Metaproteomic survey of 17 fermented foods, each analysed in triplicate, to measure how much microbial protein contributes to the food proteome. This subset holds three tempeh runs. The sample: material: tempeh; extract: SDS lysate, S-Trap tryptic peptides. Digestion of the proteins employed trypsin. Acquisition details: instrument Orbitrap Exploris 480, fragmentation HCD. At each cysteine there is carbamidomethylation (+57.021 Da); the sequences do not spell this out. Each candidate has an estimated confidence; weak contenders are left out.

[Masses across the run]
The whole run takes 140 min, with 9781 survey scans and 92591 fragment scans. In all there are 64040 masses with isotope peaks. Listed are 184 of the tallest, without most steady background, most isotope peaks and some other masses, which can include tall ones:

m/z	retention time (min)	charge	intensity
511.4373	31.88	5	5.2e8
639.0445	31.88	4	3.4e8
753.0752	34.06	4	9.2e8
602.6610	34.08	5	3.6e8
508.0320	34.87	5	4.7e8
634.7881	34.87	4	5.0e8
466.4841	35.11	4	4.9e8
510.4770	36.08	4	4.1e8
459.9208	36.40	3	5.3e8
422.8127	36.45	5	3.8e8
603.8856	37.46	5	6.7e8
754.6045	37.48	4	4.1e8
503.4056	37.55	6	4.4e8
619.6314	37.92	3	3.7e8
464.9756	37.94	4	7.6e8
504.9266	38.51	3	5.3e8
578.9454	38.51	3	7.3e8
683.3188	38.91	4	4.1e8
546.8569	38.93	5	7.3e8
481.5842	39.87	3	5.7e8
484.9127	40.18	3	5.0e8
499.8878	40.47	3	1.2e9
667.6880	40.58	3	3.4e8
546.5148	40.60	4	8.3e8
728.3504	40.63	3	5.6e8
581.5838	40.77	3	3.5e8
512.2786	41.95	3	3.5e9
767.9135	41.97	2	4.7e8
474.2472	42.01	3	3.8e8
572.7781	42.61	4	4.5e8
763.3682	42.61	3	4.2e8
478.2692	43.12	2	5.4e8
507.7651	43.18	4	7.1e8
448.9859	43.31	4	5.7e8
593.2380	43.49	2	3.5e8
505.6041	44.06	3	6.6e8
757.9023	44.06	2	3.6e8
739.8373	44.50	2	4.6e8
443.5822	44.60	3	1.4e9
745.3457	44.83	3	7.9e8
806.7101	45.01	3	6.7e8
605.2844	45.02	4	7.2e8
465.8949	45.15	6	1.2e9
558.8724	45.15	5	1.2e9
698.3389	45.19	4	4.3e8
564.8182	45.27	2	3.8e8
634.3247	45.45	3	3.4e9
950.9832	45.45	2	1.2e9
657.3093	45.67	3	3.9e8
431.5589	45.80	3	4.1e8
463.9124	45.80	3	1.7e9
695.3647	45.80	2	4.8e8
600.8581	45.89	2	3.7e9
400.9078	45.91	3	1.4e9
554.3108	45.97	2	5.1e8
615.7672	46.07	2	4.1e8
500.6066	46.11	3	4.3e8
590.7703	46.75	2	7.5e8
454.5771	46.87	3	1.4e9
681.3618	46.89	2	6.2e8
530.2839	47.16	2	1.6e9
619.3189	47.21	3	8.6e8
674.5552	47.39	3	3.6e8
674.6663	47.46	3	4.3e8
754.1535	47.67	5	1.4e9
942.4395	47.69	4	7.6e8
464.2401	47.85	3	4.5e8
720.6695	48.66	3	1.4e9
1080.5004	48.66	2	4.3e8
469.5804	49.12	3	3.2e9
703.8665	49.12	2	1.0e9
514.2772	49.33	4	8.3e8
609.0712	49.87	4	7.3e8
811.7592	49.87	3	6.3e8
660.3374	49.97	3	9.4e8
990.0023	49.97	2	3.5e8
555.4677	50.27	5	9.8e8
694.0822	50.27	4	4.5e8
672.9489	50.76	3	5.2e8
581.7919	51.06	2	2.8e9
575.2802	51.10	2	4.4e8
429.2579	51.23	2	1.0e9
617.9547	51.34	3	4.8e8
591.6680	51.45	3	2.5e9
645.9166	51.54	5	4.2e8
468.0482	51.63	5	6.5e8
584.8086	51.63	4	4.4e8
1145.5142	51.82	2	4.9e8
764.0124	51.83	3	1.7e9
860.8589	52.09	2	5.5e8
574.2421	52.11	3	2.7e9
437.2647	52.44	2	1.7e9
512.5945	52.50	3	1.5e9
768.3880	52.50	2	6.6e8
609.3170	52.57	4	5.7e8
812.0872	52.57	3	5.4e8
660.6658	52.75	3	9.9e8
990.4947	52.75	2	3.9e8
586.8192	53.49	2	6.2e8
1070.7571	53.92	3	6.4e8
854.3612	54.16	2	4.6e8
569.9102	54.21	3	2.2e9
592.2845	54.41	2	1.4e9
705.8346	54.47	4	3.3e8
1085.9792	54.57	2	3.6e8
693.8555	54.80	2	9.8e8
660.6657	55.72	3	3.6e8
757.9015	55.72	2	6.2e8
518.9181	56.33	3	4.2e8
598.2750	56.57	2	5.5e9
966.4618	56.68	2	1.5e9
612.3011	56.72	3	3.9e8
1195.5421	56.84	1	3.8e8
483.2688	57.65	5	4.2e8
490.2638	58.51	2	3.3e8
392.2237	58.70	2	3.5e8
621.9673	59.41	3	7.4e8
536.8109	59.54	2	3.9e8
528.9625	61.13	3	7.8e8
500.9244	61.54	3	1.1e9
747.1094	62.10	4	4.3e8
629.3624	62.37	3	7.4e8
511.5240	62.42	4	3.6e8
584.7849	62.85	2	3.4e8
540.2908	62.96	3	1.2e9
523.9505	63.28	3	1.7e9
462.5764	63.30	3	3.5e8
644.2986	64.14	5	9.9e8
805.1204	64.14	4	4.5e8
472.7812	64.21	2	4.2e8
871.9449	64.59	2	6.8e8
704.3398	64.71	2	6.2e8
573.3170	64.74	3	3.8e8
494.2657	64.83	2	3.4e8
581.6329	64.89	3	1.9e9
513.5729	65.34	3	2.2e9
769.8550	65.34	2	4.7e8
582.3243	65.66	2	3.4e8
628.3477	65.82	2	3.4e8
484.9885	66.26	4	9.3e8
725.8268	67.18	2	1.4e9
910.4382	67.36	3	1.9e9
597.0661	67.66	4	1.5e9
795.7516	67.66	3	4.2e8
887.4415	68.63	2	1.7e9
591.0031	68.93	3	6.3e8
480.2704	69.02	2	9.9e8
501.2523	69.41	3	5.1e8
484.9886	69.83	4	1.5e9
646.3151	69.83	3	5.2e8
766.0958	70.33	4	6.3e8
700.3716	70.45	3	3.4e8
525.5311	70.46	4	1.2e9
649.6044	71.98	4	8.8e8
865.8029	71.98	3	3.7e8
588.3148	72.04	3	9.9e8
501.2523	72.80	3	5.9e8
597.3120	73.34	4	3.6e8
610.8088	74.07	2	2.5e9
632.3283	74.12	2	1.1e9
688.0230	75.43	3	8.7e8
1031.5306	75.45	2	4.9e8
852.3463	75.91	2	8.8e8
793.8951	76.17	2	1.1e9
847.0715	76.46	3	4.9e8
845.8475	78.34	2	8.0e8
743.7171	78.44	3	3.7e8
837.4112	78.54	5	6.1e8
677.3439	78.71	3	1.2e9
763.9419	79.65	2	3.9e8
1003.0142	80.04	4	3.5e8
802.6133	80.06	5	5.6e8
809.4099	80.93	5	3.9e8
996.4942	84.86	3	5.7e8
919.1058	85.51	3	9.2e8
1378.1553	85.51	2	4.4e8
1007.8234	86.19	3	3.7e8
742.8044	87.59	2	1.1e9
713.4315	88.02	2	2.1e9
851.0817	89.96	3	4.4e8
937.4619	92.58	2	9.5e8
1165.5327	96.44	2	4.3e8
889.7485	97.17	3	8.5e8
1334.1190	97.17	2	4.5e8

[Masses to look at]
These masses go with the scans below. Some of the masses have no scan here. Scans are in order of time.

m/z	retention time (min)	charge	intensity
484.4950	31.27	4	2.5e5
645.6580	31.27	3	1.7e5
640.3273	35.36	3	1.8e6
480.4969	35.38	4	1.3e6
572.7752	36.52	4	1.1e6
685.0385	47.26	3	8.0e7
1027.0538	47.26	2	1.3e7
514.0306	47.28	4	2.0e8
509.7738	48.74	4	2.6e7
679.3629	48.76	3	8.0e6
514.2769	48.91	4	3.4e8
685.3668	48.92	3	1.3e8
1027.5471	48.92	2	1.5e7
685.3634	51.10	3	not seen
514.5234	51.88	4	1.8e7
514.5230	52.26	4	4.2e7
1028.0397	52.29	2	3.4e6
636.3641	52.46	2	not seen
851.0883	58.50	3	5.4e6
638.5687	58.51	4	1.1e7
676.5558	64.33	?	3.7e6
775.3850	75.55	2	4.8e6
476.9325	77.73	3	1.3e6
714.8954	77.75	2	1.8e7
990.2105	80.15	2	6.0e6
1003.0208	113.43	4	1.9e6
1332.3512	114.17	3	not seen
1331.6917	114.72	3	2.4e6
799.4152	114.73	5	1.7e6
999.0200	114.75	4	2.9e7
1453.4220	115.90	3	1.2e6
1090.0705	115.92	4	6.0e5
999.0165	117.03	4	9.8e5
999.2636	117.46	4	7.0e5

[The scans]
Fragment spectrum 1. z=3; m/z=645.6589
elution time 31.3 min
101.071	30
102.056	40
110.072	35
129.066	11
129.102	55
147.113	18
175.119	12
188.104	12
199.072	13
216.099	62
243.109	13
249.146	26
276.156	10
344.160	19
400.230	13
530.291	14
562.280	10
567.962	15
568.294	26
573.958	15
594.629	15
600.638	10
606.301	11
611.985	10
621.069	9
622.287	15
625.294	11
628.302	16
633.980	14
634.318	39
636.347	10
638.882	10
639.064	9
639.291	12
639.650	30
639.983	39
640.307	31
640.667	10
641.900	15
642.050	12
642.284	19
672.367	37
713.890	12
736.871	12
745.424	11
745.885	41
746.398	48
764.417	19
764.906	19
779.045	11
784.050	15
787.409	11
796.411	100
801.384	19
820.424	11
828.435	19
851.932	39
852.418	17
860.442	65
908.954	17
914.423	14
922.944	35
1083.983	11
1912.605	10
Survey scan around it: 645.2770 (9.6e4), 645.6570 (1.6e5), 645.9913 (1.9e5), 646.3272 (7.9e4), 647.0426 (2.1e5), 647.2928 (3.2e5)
ID: TNQTM(ox)GNIGEKAQAAKEK
Confidence: 90%
Fragment ions:
- imm. Q, 101.071
- imm. E, 102.056
- y1-H2O, 129.102
- y1, 147.113
- a2, 188.104
- b2-NH3, 199.072
- b2, 216.099
- int(NQ), 243.109
- y2, 276.156
- b3, 344.160
- y10++, 530.291
- y16+++, 573.958
- b12-H2O++, 622.287
- precursor-H2O+++, 639.650
- precursor-NH3+++, 639.983
- y13++, 672.367
- y14-CH4SO++, 713.890
- y14-H2O++, 736.871
- y7, 745.424
- y14++, 745.885
- y15-CH4SO++, 764.417
- y15-H2O++, 787.409
- y15++, 796.411
- y16-CH4SO++, 828.435
- y16-NH3++, 851.932
- y16++, 860.442
- y17-NH3++, 908.954

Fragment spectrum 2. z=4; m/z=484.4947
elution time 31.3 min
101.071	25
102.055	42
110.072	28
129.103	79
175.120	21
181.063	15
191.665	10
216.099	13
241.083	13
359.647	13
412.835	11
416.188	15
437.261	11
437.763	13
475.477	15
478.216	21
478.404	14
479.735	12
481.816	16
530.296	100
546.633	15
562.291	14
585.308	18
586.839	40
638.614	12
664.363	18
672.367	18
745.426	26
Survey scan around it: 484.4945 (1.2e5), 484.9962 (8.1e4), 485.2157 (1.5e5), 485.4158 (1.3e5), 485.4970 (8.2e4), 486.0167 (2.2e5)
Same neutral mass as scan 1, at another charge and at about the same time. Recurring here: scan 1's b2, y7, y10++ and y13++.
ID: TNQTM(ox)GNIGEKAQAAKEK
Confidence: 90%
Fragment ions:
- imm. Q, 101.071
- imm. E, 102.055
- y1-H2O, 129.103
- b2, 216.099
- y8++, 437.261
- y8++ iso1, 437.763
- y10++, 530.296
- y11++, 586.839
- y13++, 672.367
- y7, 745.426

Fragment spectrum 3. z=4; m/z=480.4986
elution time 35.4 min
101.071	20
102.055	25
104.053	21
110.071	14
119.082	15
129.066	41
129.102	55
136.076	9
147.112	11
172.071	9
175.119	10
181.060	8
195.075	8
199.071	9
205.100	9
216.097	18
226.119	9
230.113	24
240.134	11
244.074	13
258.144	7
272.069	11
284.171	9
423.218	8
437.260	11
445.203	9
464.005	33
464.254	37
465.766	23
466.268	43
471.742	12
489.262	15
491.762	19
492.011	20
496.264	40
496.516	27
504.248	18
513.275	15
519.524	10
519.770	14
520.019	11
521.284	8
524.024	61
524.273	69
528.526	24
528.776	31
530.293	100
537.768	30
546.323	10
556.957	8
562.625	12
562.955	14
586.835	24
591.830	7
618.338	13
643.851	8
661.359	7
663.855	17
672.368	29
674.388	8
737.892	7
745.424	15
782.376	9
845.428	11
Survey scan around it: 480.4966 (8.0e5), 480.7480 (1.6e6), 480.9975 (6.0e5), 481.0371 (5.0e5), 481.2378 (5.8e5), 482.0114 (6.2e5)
Relative to scan 2, the neutral mass is about 15.98 Da lighter. Shared peaks include that scan's b2, y7, y8++, y10++, y11++ and y13++.
ID: TNQTMGNIGEKAQAAKEK
Confidence: 99%
Fragment ions:
- imm. Q, 101.071
- imm. E, 102.055
- imm. M, 104.053
- y1-H2O, 129.102
- y1, 147.112
- b2-NH3, 199.071
- b2, 216.097
- y2-H2O, 258.144
- y8++, 437.260
- b4, 445.203
- y10-H2O++, 521.284
- y10++, 530.293
- y5, 546.323
- y11++, 586.835
- y12++, 643.851
- y13-NH3++, 663.855
- y13++, 672.368
- y6, 674.388
- y14++, 737.892
- y7, 745.424

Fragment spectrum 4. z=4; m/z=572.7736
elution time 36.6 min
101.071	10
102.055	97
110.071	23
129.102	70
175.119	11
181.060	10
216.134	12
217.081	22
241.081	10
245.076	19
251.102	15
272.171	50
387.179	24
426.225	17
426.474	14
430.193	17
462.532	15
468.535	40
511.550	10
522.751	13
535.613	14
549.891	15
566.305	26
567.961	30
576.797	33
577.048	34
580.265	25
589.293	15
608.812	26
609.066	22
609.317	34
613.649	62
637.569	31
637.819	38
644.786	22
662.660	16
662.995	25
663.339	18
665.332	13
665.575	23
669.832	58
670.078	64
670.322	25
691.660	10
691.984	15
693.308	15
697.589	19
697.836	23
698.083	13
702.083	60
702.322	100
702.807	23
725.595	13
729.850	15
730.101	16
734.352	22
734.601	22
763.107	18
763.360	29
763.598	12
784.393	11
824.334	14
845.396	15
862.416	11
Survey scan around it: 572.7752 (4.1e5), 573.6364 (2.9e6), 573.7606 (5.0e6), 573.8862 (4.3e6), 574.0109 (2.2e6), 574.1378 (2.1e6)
ID: SKDYAGDAAQKSKDYAGDAAQK
Confidence: 60%
Other contenders: something unlisted [40%]
Fragment ions:
- imm. Q, 101.071
- y1-H2O, 129.102
- b2, 216.134
- y6, 589.293
- y20+++, 691.660
- y21+++, 734.352
- precursor+++, 763.360
- y17++, 862.416

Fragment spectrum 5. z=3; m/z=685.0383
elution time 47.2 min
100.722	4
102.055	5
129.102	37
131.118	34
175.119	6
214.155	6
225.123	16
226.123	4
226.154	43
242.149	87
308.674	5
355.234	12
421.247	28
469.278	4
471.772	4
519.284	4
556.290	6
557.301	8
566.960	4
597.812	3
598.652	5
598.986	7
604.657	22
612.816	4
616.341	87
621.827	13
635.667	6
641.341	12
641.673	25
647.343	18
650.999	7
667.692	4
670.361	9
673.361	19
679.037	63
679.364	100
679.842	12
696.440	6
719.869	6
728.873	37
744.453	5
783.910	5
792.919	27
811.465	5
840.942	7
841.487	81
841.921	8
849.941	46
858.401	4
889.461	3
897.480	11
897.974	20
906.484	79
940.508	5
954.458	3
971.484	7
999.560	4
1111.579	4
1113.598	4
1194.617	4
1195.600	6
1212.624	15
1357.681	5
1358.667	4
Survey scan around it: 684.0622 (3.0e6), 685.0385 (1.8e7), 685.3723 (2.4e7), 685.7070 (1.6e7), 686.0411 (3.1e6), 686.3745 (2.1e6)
ID: LQLNKVDENGTPKPSSLGR
Confidence: 99%
Fragment ions:
- imm. E, 102.055
- y1, 175.119
- a2, 214.155
- b2-NH3, 225.123
- int(PK), 226.154
- b2, 242.149
- y6++, 308.674
- b3, 355.234
- y8++, 421.247
- b4, 469.278
- y9++, 471.772
- y5, 519.284
- b10++, 556.290
- y11++, 557.301
- y16+++, 566.960
- b11-H2O++, 597.812
- y17+++, 604.657
- y12-H2O++, 612.816
- y6, 616.341
- y12++, 621.827
- y18+++, 647.343
- precursor-H2O+++, 679.037
- precursor-NH3+++, 679.364
- b6, 696.440
- y14-H2O++, 719.869
- y14++, 728.873
- y15-H2O++, 783.910
- y15++, 792.919
- b7, 811.465
- y16-H2O++, 840.942
- y8, 841.487
- y16++, 849.941
- y17-H2O++, 897.480
- y17-NH3++, 897.974
- y17++, 906.484
- b8, 940.508
- y10, 999.560
- b10, 1111.579
- y11, 1113.598
- b11-H2O, 1194.617
- b11-NH3, 1195.600
- b11, 1212.624
- y13, 1357.681

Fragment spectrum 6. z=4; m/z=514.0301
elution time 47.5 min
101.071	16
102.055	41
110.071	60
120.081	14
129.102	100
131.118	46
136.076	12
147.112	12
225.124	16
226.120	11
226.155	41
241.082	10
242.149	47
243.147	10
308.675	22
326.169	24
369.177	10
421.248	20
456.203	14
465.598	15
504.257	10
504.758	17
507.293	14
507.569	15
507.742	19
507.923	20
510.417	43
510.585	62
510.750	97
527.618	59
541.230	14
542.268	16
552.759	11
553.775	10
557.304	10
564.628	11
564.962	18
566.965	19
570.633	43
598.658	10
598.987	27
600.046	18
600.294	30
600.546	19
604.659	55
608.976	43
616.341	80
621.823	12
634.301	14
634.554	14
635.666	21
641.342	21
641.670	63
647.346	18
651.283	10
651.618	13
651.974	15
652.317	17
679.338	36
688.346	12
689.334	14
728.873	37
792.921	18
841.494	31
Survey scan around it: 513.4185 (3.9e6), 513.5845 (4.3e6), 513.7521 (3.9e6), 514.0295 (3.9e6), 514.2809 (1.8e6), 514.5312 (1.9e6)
Same neutral mass as scan 5, at another charge and at about the same time. Shared peaks include that scan's y8++, y11++, y12++, y14++, y15++, y16+++, y17+++ and y18+++.
ID: LQLNKVDENGTPKPSSLGR
Confidence: 99%
Fragment ions:
- imm. Q, 101.071
- imm. E, 102.055
- b2-NH3, 225.124
- b2, 242.149
- y6++, 308.675
- y8++, 421.248
- y11++, 557.304
- y16+++, 566.965
- y17+++, 604.659
- y6, 616.341
- y12++, 621.823
- y18+++, 647.346
- y13++, 679.338
- y14++, 728.873
- y15++, 792.921
- y8, 841.494

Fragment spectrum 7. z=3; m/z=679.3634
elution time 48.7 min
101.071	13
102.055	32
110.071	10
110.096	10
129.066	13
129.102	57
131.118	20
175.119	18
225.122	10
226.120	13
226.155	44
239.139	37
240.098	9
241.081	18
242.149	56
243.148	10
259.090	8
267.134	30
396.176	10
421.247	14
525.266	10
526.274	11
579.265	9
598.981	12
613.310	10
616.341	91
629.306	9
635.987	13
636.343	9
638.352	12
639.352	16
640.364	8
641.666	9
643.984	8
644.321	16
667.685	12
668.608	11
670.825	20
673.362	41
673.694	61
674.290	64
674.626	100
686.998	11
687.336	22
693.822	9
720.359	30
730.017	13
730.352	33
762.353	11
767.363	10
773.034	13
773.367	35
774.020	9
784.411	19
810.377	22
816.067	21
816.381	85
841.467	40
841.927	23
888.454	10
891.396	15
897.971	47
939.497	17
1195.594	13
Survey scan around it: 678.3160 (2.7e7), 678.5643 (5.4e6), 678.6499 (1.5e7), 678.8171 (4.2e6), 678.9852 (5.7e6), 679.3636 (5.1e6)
ID: LQLNKVDEN(-nh3)GTPKPSSLGR
Confidence: 35%
Other contenders: something unlisted [65%]
Fragment ions:
- imm. Q, 101.071
- imm. E, 102.055
- y1, 175.119
- b2-NH3, 225.122
- b2, 242.149
- y8++, 421.247
- y17+++, 598.981
- y12++, 613.310
- y6, 616.341
- y18+++, 641.666
- y13++, 670.825
- precursor-H2O+++, 673.362
- precursor-NH3+++, 673.694
- y14++, 720.359
- y15++, 784.411
- y17++, 897.971
- b11, 1195.594

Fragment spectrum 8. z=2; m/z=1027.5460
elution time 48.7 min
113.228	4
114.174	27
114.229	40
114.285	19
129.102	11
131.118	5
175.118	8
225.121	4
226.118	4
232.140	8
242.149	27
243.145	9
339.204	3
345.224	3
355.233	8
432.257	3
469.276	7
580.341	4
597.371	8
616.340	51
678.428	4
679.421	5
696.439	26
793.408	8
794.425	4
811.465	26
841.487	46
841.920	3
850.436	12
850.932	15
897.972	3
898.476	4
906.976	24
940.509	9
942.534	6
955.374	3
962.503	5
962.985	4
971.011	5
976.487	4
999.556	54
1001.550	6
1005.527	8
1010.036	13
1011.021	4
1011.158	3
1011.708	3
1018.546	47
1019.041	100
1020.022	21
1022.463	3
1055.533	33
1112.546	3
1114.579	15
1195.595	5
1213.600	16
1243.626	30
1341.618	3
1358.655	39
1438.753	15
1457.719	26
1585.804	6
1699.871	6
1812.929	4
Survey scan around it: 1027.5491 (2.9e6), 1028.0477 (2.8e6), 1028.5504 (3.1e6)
Against scan 5, the neutral mass is about 0.98 Da heavier. Shared peaks include scan 5's b4, b6, b7, b8, y1, y6, y8 and y10. Moved by the same mass, divided by the ion's charge: that scan's b10 to 1112.546, b11 to 1213.600, y11 to 1114.579, y13 to 1358.655, y15++ to 793.408.
ID: LQLNKVDEN(deam)GTPKPSSLGR
Confidence: 99%
Fragment ions:
- y1, 175.118
- b2-NH3, 225.121
- y2, 232.140
- b2, 242.149
- int(NK), 243.145
- y3, 345.224
- b3, 355.233
- y4, 432.257
- b4, 469.276
- b5-NH3, 580.341
- b5, 597.371
- y6, 616.340
- b6-H2O, 678.428
- b6, 696.439
- y15++, 793.408
- b7, 811.465
- y8, 841.487
- y16-NH3++, 841.920
- y16++, 850.436
- y16++ iso1, 850.932
- y17-H2O++, 897.972
- y17-H2O++ iso1, 898.476
- y17++, 906.976
- b8, 940.509
- y9, 942.534
- y18++, 971.011
- y10, 999.556
- precursor-H2O++, 1018.546
- precursor-NH3++, 1019.041
- b9, 1055.533
- b10, 1112.546
- y11, 1114.579
- b11-H2O, 1195.595
- b11, 1213.600
- y12, 1243.626
- y13-NH3, 1341.618
- y13, 1358.655
- b13, 1438.753
- y14, 1457.719
- y15, 1585.804
- y16, 1699.871
- y17, 1812.929

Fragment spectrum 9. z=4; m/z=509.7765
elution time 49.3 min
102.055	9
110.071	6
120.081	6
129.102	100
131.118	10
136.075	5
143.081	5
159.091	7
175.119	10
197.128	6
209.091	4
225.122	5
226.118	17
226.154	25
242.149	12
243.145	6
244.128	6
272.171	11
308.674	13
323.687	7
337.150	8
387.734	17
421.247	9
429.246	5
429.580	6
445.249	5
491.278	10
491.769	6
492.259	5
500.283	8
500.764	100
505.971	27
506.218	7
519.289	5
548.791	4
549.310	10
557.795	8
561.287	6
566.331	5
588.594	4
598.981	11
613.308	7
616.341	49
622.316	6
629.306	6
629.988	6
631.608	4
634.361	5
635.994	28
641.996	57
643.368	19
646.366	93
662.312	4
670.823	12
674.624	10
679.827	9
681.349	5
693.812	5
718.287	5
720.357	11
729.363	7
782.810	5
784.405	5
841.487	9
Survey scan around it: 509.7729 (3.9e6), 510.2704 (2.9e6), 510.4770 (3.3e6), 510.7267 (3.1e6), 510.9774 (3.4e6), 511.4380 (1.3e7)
Compared with scan 6, this peptide measures about 17.01 Da lighter. Shared peaks include scan 6's b2, y6, y6++, y8 and y8++. Shifted by that mass, divided by the ion's charge: scan 6's y11++ to 548.791, y12++ to 613.308, y13++ to 670.823, y14++ to 720.357, y15++ to 784.405.
ID: LQLNKVDEN(-nh3)GTPKPSSLGR
Confidence: 70%
Other contenders: something unlisted [30%]
Fragment ions:
- imm. E, 102.055
- y1, 175.119
- b2-NH3, 225.122
- b2, 242.149
- y6++, 308.674
- y8++, 421.247
- y10-H2O++, 491.278
- y10-NH3++, 491.769
- y10++, 500.283
- y5, 519.289
- y11++, 548.791
- y16+++, 561.287
- y17+++, 598.981
- y12++, 613.308
- y6, 616.341
- y13-NH3++, 662.312
- y13++, 670.823
- y14++, 720.357
- y15++, 784.405
- y8, 841.487

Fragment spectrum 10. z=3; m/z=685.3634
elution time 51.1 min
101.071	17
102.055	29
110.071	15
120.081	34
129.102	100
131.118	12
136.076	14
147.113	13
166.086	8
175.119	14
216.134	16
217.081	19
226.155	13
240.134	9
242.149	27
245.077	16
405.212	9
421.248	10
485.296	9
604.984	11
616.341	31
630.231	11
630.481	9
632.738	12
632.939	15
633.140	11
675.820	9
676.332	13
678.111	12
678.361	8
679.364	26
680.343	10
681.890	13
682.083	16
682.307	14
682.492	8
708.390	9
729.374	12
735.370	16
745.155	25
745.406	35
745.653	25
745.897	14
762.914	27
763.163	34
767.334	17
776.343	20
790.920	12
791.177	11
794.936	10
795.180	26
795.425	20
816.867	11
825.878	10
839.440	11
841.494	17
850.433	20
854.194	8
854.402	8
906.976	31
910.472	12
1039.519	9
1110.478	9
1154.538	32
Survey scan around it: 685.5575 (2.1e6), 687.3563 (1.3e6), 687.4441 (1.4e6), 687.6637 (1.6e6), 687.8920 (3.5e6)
The same neutral mass as scan 8, at another charge, but 2 min later. The peaks in common include scan 8's b2, y1, y6, y8, y16++ and y17++.
ID: LQLNKVDEN(deam)GTPKPSSLGR
Confidence: 60%
Other contenders: LQLN(deam)KVDENGTPKPSSLGR [15%]; something unlisted [25%]
Fragment ions (best match):
- imm. Q, 101.071
- imm. E, 102.055
- y1, 175.119
- b2, 242.149
- y8++, 421.248
- y17+++, 604.984
- y6, 616.341
- precursor-H2O+++, 679.364
- y8, 841.494
- y16++, 850.433
- y17++, 906.976

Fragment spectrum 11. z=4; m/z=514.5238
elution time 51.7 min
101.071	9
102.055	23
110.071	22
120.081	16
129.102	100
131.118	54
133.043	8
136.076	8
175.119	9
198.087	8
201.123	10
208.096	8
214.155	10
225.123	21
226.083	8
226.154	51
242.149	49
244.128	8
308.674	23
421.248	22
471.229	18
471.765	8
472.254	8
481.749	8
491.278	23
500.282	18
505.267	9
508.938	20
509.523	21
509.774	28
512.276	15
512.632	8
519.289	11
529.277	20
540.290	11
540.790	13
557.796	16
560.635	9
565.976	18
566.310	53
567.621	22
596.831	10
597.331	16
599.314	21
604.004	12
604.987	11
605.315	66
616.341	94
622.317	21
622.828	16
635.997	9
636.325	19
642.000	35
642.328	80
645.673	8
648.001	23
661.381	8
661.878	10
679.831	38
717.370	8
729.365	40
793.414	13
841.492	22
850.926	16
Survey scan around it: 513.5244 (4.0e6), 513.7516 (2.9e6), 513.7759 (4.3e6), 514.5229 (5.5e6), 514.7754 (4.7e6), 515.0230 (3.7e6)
Relative to scan 8, the neutral mass is about 0.99 Da heavier. Recurring here: that scan's b2, y1, y6, y8 and y15++. Shifted by that mass, divided by the ion's charge: that scan's y16++ to 850.926.
ID: LQLN(deam)KVDEN(deam)GTPKPSSLGR
Confidence: 95%
Fragment ions:
- imm. Q, 101.071
- imm. E, 102.055
- y1, 175.119
- int(SL), 201.123
- a2, 214.155
- b2-NH3, 225.123
- int(PK), 226.154
- b2, 242.149
- int(N(deam)K), 244.128
- y6++, 308.674
- y8++, 421.248
- y10-H2O++, 491.278
- y10++, 500.282
- y5, 519.289
- y15+++, 529.277
- y11++, 557.796
- y16+++, 567.621
- y6-NH3, 599.314
- y17+++, 605.315
- y6, 616.341
- y12++, 622.317
- y18+++, 648.001
- y13++, 679.831
- y14++, 729.365
- y15++, 793.414
- y8, 841.492
- y16++, 850.926

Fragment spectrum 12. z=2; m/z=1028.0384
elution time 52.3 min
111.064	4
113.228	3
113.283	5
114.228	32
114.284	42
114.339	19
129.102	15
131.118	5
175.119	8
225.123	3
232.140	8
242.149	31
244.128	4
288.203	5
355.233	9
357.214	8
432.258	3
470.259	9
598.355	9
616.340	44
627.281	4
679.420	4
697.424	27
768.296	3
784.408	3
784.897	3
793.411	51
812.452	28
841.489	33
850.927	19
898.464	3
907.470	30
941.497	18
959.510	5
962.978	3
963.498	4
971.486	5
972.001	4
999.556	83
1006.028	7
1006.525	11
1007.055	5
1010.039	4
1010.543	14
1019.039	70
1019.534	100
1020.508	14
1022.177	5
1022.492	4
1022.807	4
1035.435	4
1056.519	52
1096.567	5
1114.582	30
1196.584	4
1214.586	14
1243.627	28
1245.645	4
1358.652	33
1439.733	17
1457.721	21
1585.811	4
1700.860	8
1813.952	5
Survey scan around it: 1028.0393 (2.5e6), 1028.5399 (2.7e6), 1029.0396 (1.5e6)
Same neutral mass as scan 11, at another charge. Shared peaks include scan 11's b2, y1, y6, y8, y15++ and y16++.
ID: LQLN(deam)KVDEN(deam)GTPKPSSLGR
Confidence: 99%
Fragment ions:
- y1, 175.119
- b2-NH3, 225.123
- y2, 232.140
- b2, 242.149
- int(N(deam)K), 244.128
- b3, 355.233
- int(LN(deam)K), 357.214
- y4, 432.258
- b4, 470.259
- b5, 598.355
- y6, 616.340
- b6, 697.424
- y15-H2O++, 784.408
- y15-NH3++, 784.897
- y15++, 793.411
- b7, 812.452
- y8, 841.489
- y16++, 850.927
- y17-H2O++, 898.464
- y17++, 907.470
- b8, 941.497
- y18-NH3++, 962.978
- y10, 999.556
- precursor-H2O++, 1019.039
- precursor-H2O++ iso1, 1019.534
- b9, 1056.519
- y11-H2O, 1096.567
- y11, 1114.582
- b11-H2O, 1196.584
- b11, 1214.586
- y12, 1243.627
- y13, 1358.652
- b13, 1439.733
- y14, 1457.721
- y15, 1585.811

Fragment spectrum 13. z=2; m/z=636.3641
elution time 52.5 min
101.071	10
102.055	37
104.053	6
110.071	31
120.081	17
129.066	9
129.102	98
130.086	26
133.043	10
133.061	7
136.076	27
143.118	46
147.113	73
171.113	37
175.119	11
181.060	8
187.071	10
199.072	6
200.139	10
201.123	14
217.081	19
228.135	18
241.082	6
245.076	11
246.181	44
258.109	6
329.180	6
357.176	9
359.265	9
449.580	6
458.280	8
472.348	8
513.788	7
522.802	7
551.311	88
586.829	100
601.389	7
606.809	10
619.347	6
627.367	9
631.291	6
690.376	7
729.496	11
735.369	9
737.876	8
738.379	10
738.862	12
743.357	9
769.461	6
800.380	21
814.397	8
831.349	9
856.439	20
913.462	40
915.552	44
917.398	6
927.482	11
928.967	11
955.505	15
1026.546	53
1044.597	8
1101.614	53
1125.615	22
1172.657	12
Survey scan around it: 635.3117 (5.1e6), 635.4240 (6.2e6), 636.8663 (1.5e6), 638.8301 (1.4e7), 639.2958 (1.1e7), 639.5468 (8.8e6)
ID: VAGEGEKEIIVK
Confidence: 99%
Fragment ions:
- int(AG-CO), 101.071
- imm. E, 102.055
- int(AG), 129.066
- y1-H2O, 129.102
- y1-NH3, 130.086
- a2, 143.118
- y1, 147.113
- b2, 171.113
- int(GE), 187.071
- a3, 200.139
- b3, 228.135
- y2, 246.181
- int(AGE), 258.109
- a4, 329.180
- b4, 357.176
- y3, 359.265
- y8++, 458.280
- y4, 472.348
- y9++, 522.802
- y10++, 551.311
- y11++, 586.829
- y5, 601.389
- b8, 800.380
- b9, 913.462
- y8, 915.552
- b10, 1026.546
- y9, 1044.597
- y10, 1101.614
- b11, 1125.615
- y11, 1172.657

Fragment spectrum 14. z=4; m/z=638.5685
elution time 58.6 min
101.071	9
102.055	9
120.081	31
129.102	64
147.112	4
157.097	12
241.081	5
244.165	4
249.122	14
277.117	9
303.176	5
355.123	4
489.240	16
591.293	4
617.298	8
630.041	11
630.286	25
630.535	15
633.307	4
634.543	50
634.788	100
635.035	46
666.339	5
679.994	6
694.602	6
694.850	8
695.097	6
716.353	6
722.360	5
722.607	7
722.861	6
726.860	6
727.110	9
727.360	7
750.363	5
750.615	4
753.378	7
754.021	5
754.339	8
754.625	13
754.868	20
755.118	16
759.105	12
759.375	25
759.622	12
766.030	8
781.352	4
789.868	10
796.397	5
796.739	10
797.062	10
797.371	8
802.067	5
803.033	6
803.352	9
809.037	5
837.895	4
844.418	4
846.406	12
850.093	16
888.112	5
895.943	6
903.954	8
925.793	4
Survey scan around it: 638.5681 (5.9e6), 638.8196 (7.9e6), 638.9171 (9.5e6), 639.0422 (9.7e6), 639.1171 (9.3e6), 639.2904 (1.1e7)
ID: FEEINKVLFSREEGQQQGEQR
Confidence: 90%
Fragment ions:
- imm. Q, 101.071
- imm. E, 102.055
- imm. F, 120.081
- a2, 249.122
- b2, 277.117
- y2, 303.176
- y4, 489.240
- y5, 617.298
- b19+++, 750.363
- y13-NH3++, 781.352
- y13++, 789.868
- y20+++, 802.067
- y14-NH3++, 837.895
- y14++, 846.406
- y15++, 895.943
- b15++, 903.954

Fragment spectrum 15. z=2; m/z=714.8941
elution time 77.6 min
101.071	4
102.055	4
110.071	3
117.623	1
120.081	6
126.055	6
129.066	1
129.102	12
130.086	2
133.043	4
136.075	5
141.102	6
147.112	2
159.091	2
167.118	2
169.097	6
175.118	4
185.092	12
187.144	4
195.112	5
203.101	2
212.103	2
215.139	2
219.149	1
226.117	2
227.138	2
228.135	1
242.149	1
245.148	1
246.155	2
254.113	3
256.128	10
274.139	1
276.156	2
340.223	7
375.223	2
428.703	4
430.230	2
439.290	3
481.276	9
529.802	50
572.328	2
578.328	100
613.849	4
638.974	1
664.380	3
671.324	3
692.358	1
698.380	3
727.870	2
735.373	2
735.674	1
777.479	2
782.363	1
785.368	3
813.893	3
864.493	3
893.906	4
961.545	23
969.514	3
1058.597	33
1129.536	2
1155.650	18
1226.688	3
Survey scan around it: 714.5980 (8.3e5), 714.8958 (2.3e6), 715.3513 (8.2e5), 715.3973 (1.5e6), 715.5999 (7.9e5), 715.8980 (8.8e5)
ID: TTAPPPSLSAAFLR
Confidence: 99%
Fragment ions:
- imm. F, 120.081
- int(AP-CO), 141.102
- int(PP-CO), 167.118
- int(AP), 169.097
- y1, 175.118
- b2-H2O, 185.092
- int(PP), 195.112
- b2, 203.101
- b3-H2O, 256.128
- b3, 274.139
- y9++, 481.276
- y10++, 529.802
- y11++, 578.328
- y12++, 613.849
- y6, 664.380
- y8, 864.493
- y9, 961.545
- y10, 1058.597
- y11, 1155.650
- y12, 1226.688

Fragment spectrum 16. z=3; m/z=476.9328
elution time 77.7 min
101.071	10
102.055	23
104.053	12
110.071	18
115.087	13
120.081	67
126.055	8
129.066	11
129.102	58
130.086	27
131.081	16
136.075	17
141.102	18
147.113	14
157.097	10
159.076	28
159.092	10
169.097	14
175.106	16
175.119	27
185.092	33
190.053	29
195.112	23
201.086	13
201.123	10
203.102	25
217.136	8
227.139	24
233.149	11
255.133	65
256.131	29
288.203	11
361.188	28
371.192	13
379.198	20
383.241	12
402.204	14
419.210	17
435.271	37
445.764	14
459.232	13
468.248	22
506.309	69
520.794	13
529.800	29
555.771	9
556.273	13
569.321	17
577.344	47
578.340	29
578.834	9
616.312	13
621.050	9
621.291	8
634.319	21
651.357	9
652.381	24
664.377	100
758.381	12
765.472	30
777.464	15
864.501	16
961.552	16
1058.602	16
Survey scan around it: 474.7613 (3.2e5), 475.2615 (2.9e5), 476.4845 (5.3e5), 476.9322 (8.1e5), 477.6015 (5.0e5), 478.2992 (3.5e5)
Same neutral mass as scan 15, in a different charge state and at about the same time. Recurring here: scan 15's b2, y1, y6, y8, y9, y10, y10++ and y11++.
ID: TTAPPPSLSAAFLR
Confidence: 99%
Fragment ions:
- imm. F, 120.081
- int(SA-CO), 131.081
- int(AP-CO), 141.102
- int(SA), 159.076
- int(AP), 169.097
- a2, 175.106
- y1, 175.119
- b2-H2O, 185.092
- int(PP), 195.112
- int(SL), 201.123
- b2, 203.102
- b3-H2O, 256.131
- y2, 288.203
- b4, 371.192
- int(PPPS), 379.198
- y3, 435.271
- b5, 468.248
- y4, 506.309
- y10-H2O++, 520.794
- y10++, 529.800
- y11-H2O++, 569.321
- y5, 577.344
- y11++, 578.340
- b7-H2O, 634.319
- y6, 664.377
- y7, 777.464
- y8, 864.501
- y9, 961.552
- y10, 1058.602

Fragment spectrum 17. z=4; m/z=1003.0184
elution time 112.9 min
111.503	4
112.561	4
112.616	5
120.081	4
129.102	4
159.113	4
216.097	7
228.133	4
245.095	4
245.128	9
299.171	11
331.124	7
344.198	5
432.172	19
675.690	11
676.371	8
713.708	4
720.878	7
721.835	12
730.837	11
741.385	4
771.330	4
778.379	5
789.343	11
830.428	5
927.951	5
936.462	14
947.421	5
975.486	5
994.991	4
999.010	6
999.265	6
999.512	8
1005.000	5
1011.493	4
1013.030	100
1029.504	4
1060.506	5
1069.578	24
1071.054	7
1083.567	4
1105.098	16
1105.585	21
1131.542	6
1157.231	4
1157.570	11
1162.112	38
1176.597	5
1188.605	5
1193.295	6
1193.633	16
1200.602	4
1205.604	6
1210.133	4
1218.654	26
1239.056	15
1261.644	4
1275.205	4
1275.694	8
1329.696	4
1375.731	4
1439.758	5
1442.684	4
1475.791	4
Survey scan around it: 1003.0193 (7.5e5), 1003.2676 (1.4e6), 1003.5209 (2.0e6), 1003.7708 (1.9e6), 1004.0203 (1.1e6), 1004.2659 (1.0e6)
ID: TNDTPM(ox)IGTLAGANSLLNALPEEVIQHTFNLKSQQAR
Confidence: 90%
Fragment ions:
- imm. F, 120.081
- b2, 216.097
- int(LN), 228.133
- int(PM(ox)), 245.095
- int(LNA), 299.171
- b3, 331.124
- b4, 432.172
- y17+++, 675.690
- y12-NH3++, 720.878
- b7-H2O, 771.330
- b7, 789.343
- b9, 947.421
- y17++, 1013.030
- b10, 1060.506
- y18++, 1069.578
- y19++, 1105.098
- b11, 1131.542
- y20++, 1162.112
- y33+++, 1193.295
- y33+++ iso1, 1193.633
- y21-NH3++, 1210.133
- y21++, 1218.654
- y22++, 1275.205
- y11, 1329.696
- y24++, 1375.731
- y26++, 1439.758

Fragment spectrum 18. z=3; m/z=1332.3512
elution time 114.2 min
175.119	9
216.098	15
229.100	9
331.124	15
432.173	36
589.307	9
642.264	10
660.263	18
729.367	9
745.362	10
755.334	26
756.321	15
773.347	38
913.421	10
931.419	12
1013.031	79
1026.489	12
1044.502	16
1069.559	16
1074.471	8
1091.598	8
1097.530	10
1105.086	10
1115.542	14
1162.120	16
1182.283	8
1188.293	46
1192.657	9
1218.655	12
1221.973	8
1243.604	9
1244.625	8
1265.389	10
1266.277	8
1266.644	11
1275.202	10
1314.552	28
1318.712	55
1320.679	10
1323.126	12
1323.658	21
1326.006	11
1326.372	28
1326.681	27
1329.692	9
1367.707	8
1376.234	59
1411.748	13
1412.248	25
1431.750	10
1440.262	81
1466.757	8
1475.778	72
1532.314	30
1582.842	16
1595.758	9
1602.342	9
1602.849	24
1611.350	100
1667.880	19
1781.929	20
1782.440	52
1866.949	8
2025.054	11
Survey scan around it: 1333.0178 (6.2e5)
ID: TNDTPMIGTLAGAN(deam)SLLNALPEEVIQHTFNLKSQQAR as its M+1 isotope
Confidence: 90%
Fragment ions:
- y1, 175.119
- b2, 216.098
- int(PM), 229.100
- b3, 331.124
- b4, 432.173
- y5, 589.307
- b6-H2O, 642.264
- b6, 660.263
- b7-H2O, 755.334
- b7-NH3, 756.321
- b7, 773.347
- b9-H2O, 913.421
- b9, 931.419
- y17++, 1013.031
- b10-H2O, 1026.489
- b10, 1044.502
- y18++, 1069.559
- y9, 1091.598
- b11-H2O, 1097.530
- y19++, 1105.086
- b11, 1115.542
- y20++, 1162.120
- y10, 1192.657
- y21++, 1218.655
- y34+++, 1221.973
- b13, 1243.604
- y22++, 1275.202
- y23++, 1318.712
- precursor-H2O+++, 1326.006
- y11, 1329.692
- y24-NH3++, 1367.707
- y24++, 1376.234
- y25++, 1411.748
- y25++ iso1, 1412.248
- y26-NH3++, 1431.750
- y26++, 1440.262
- y27-H2O++, 1466.757
- y27++, 1475.778
- y28++, 1532.314
- y29++, 1582.842
- y30-H2O++, 1602.342
- y30-NH3++, 1602.849
- y30++, 1611.350
- y31++, 1667.880
- y33++, 1781.929
- y33++ iso1, 1782.440
- y17, 2025.054

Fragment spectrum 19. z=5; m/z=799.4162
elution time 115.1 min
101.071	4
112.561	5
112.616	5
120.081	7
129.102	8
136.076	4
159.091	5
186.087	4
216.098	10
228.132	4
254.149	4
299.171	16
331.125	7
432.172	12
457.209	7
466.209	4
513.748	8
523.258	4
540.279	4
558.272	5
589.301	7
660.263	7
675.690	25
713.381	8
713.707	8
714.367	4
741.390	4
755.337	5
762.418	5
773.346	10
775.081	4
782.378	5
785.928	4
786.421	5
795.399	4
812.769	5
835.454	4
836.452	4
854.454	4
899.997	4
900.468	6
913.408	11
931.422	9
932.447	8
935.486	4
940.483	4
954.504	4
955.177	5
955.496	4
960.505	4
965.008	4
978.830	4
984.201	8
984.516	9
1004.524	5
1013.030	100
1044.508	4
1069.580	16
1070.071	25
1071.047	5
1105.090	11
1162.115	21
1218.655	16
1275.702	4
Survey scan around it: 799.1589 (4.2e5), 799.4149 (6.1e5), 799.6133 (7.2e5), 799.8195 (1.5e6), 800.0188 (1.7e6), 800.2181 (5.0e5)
Compared with scan 17, the neutral mass is about 16.00 Da lighter. The peaks in common include scan 17's b3, b4, y17++, y17+++, y18++, y19++, y20++ and y21++. Shifted by that mass: scan 17's b7 to 773.346, b9 to 931.422, b10 to 1044.508.
ID: TNDTPMIGTLAGANSLLNALPEEVIQHTFNLKSQQAR
Confidence: 90%
Fragment ions:
- imm. Q, 101.071
- imm. F, 120.081
- int(AN), 186.087
- b2, 216.098
- int(LN), 228.132
- int(LNA), 299.171
- b3, 331.125
- b4, 432.172
- y5, 589.301
- b6, 660.263
- y17+++, 675.690
- y18+++, 713.381
- b7-H2O, 755.337
- b7, 773.346
- y20+++, 775.081
- y13++, 785.928
- y21+++, 812.769
- y14++, 835.454
- y15++, 899.997
- b9-H2O, 913.408
- b9, 931.422
- y16-H2O++, 955.496
- y17-NH3++, 1004.524
- y17++, 1013.030
- b10, 1044.508
- y18++, 1069.580
- y19++, 1105.090
- y20++, 1162.115
- y21++, 1218.655

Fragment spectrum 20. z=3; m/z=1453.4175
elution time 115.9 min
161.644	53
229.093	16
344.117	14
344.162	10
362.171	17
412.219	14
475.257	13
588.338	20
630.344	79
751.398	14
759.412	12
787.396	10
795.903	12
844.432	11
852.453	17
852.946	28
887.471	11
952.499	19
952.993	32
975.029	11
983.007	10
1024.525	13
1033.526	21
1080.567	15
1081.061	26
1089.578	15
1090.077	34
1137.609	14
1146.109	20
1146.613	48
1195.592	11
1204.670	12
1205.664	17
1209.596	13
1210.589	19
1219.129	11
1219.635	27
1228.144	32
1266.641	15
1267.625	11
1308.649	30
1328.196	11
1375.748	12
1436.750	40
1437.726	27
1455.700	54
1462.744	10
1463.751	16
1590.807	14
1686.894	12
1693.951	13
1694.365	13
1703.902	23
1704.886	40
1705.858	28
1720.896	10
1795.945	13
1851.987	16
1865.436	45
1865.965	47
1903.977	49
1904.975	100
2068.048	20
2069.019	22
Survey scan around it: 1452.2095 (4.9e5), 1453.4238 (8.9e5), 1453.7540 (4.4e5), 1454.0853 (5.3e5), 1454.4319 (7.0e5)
ID: unknown

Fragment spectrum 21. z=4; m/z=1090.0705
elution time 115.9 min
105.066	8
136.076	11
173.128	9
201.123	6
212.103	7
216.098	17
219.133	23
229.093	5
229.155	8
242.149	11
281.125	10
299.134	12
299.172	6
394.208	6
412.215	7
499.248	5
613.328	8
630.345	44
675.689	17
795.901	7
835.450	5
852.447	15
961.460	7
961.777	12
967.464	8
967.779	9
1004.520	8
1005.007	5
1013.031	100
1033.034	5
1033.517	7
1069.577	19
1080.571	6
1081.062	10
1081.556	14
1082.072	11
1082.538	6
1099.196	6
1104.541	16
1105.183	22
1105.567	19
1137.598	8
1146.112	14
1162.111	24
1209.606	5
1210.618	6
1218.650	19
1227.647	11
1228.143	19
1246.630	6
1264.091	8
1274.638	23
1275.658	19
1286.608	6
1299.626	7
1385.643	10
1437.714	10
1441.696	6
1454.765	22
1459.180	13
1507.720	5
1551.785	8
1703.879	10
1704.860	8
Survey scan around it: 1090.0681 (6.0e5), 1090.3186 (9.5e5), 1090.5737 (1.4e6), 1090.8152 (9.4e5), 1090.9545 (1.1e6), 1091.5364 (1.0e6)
ID: NNDPSLQGNRLGPVQLPYTLLYPSSEEGLTFRGIPNSISI
Confidence: 90%
Fragment ions:
- imm. Y, 136.076
- y2-H2O, 201.123
- y2, 219.133
- b2, 229.093
- int(PNS-H2O), 281.125
- int(PNS), 299.134
- int(LQG), 299.172
- int(PNSIS), 499.248
- y6, 630.345
- b15++, 795.901
- b16++, 852.447
- b19++, 1033.034
- b20-H2O++, 1080.571
- b20-NH3++, 1081.062
- y20-H2O++, 1081.556
- b21-NH3++, 1137.598
- b21++, 1146.112
- b11, 1209.606
- b11 iso1, 1210.618
- b22-H2O++, 1218.650
- b22++, 1227.647
- b22++ iso1, 1228.143
- b35+++, 1275.658
- b16, 1703.879

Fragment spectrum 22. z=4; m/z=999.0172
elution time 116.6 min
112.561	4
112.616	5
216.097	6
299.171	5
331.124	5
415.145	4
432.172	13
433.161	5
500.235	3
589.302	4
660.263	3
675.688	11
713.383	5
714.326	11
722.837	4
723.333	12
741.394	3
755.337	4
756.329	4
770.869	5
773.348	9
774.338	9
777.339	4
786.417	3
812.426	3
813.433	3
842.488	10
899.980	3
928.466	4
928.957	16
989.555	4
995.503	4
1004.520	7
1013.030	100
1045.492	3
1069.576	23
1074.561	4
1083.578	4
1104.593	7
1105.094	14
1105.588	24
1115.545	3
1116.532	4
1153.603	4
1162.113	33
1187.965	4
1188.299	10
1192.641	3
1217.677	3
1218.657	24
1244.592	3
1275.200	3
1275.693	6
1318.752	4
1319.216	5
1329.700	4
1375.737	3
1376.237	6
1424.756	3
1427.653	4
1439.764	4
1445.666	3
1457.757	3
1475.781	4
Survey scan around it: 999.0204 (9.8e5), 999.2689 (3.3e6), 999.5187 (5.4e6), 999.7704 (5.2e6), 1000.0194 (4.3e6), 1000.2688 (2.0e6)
The same neutral mass as scan 19, in a different charge state. The peaks in common include that scan's y15++, y17++, y17+++, y18++, y18+++, y19++, y20++ and y21++.
ID: TNDTPMIGTLAGANSLLNALPEEVIQHTFNLKSQQAR
Confidence: 99%
Fragment ions:
- b2, 216.097
- int(LNA), 299.171
- b3, 331.124
- b4-NH3, 415.145
- b4, 432.172
- y5, 589.302
- b6, 660.263
- y17+++, 675.688
- y18+++, 713.383
- b7-H2O, 755.337
- b7-NH3, 756.329
- b7, 773.348
- y15++, 899.980
- y17-NH3++, 1004.520
- y17++, 1013.030
- y18++, 1069.576
- y9-NH3, 1074.561
- y19++, 1105.094
- y19++ iso1, 1105.588
- b11, 1115.545
- y20-NH3++, 1153.603
- y20++, 1162.113
- y33+++, 1187.965
- y33+++ iso1, 1188.299
- y10, 1192.641
- y21++, 1218.657
- y22++, 1275.200
- y22++ iso1, 1275.693
- y11, 1329.700
- y24++, 1375.737
- y24++ iso1, 1376.237
- b15-NH3, 1427.653
- y26++, 1439.764
- y12, 1457.757

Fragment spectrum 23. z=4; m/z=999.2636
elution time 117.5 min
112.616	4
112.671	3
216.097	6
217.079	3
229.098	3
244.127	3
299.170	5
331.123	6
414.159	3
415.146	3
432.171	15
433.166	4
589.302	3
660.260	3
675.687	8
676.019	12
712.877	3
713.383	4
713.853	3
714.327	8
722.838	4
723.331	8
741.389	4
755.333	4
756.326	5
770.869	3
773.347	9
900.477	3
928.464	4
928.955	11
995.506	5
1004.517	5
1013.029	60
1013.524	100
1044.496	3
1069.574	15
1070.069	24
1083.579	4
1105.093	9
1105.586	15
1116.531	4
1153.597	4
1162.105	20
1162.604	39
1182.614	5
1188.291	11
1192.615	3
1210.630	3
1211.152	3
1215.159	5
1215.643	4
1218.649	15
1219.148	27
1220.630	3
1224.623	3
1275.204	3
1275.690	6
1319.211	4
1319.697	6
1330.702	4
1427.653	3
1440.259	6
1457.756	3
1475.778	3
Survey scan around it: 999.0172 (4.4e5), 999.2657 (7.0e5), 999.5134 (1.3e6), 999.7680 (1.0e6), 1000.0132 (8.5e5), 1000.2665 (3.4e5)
ID: TNDTPMIGTLAGANSLLN(deam)ALPEEVIQHTFNLKSQQAR
Confidence: 35%
Other contenders: TNDTPMIGTLAGANSLLNALPEEVIQHTFN(deam)LKSQQAR [25%]; TNDTPMIGTLAGAN(deam)SLLNALPEEVIQHTFNLKSQQAR [10%]; something unlisted [30%]
Fragment ions (best match):
- b2, 216.097
- int(DT), 217.079
- b3, 331.123
- b4-H2O, 414.159
- b4-NH3, 415.146
- b4, 432.171
- y5, 589.302
- b6, 660.260
- y17+++, 675.687
- y17+++ iso1, 676.019
- y18+++, 713.383
- b7-H2O, 755.333
- b7-NH3, 756.326
- b7, 773.347
- y17-NH3++, 1004.517
- y17++, 1013.029
- y17++ iso1, 1013.524
- b10, 1044.496
- y18++, 1069.574
- y18++ iso1, 1070.069
- y19++, 1105.093
- y19++ iso1, 1105.586
- y20-H2O++, 1153.597
- y20++, 1162.604
- y33+++, 1188.291
- y21-NH3++, 1210.630
- y21++, 1219.148
- y22++, 1275.690
- y23++, 1319.211
- b15-NH3, 1427.653
- y26++, 1440.259
- y12, 1457.756
- y27++, 1475.778

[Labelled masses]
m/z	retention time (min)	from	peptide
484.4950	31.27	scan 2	TNQTM(ox)GNIGEKAQAAKEK
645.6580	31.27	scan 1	TNQTM(ox)GNIGEKAQAAKEK
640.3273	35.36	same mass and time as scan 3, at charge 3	TNQTMGNIGEKAQAAKEK
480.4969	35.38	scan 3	TNQTMGNIGEKAQAAKEK
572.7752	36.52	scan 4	SKDYAGDAAQKSKDYAGDAAQK (uncertain)
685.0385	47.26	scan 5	LQLNKVDENGTPKPSSLGR
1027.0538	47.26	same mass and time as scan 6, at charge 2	LQLNKVDENGTPKPSSLGR
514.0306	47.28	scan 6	LQLNKVDENGTPKPSSLGR
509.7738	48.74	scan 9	LQLNKVDEN(-nh3)GTPKPSSLGR (uncertain)
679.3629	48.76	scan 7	LQLNKVDEN(-nh3)GTPKPSSLGR (only a guess)
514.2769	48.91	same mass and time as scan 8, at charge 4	LQLNKVDEN(deam)GTPKPSSLGR
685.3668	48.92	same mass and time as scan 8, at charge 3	LQLNKVDEN(deam)GTPKPSSLGR
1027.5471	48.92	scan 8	LQLNKVDEN(deam)GTPKPSSLGR
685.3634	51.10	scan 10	LQLNKVDEN(deam)GTPKPSSLGR (uncertain)
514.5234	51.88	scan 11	LQLN(deam)KVDEN(deam)GTPKPSSLGR
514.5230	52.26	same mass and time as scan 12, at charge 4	LQLN(deam)KVDEN(deam)GTPKPSSLGR
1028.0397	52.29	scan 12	LQLN(deam)KVDEN(deam)GTPKPSSLGR
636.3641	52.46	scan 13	VAGEGEKEIIVK
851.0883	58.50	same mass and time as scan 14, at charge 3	FEEINKVLFSREEGQQQGEQR
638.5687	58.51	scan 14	FEEINKVLFSREEGQQQGEQR
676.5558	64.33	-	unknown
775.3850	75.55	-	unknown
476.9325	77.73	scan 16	TTAPPPSLSAAFLR
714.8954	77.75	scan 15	TTAPPPSLSAAFLR
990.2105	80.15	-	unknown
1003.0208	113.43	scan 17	TNDTPM(ox)IGTLAGANSLLNALPEEVIQHTFNLKSQQAR
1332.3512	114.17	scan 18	TNDTPMIGTLAGAN(deam)SLLNALPEEVIQHTFNLKSQQAR as its M+1 isotope
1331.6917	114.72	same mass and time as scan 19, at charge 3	TNDTPMIGTLAGANSLLNALPEEVIQHTFNLKSQQAR
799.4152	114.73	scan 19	TNDTPMIGTLAGANSLLNALPEEVIQHTFNLKSQQAR
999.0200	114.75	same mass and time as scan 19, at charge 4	TNDTPMIGTLAGANSLLNALPEEVIQHTFNLKSQQAR
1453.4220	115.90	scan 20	unknown
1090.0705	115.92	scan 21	NNDPSLQGNRLGPVQLPYTLLYPSSEEGLTFRGIPNSISI
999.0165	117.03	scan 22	TNDTPMIGTLAGANSLLNALPEEVIQHTFNLKSQQAR
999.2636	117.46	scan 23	TNDTPMIGTLAGANSLLN(deam)ALPEEVIQHTFNLKSQQAR (only a guess)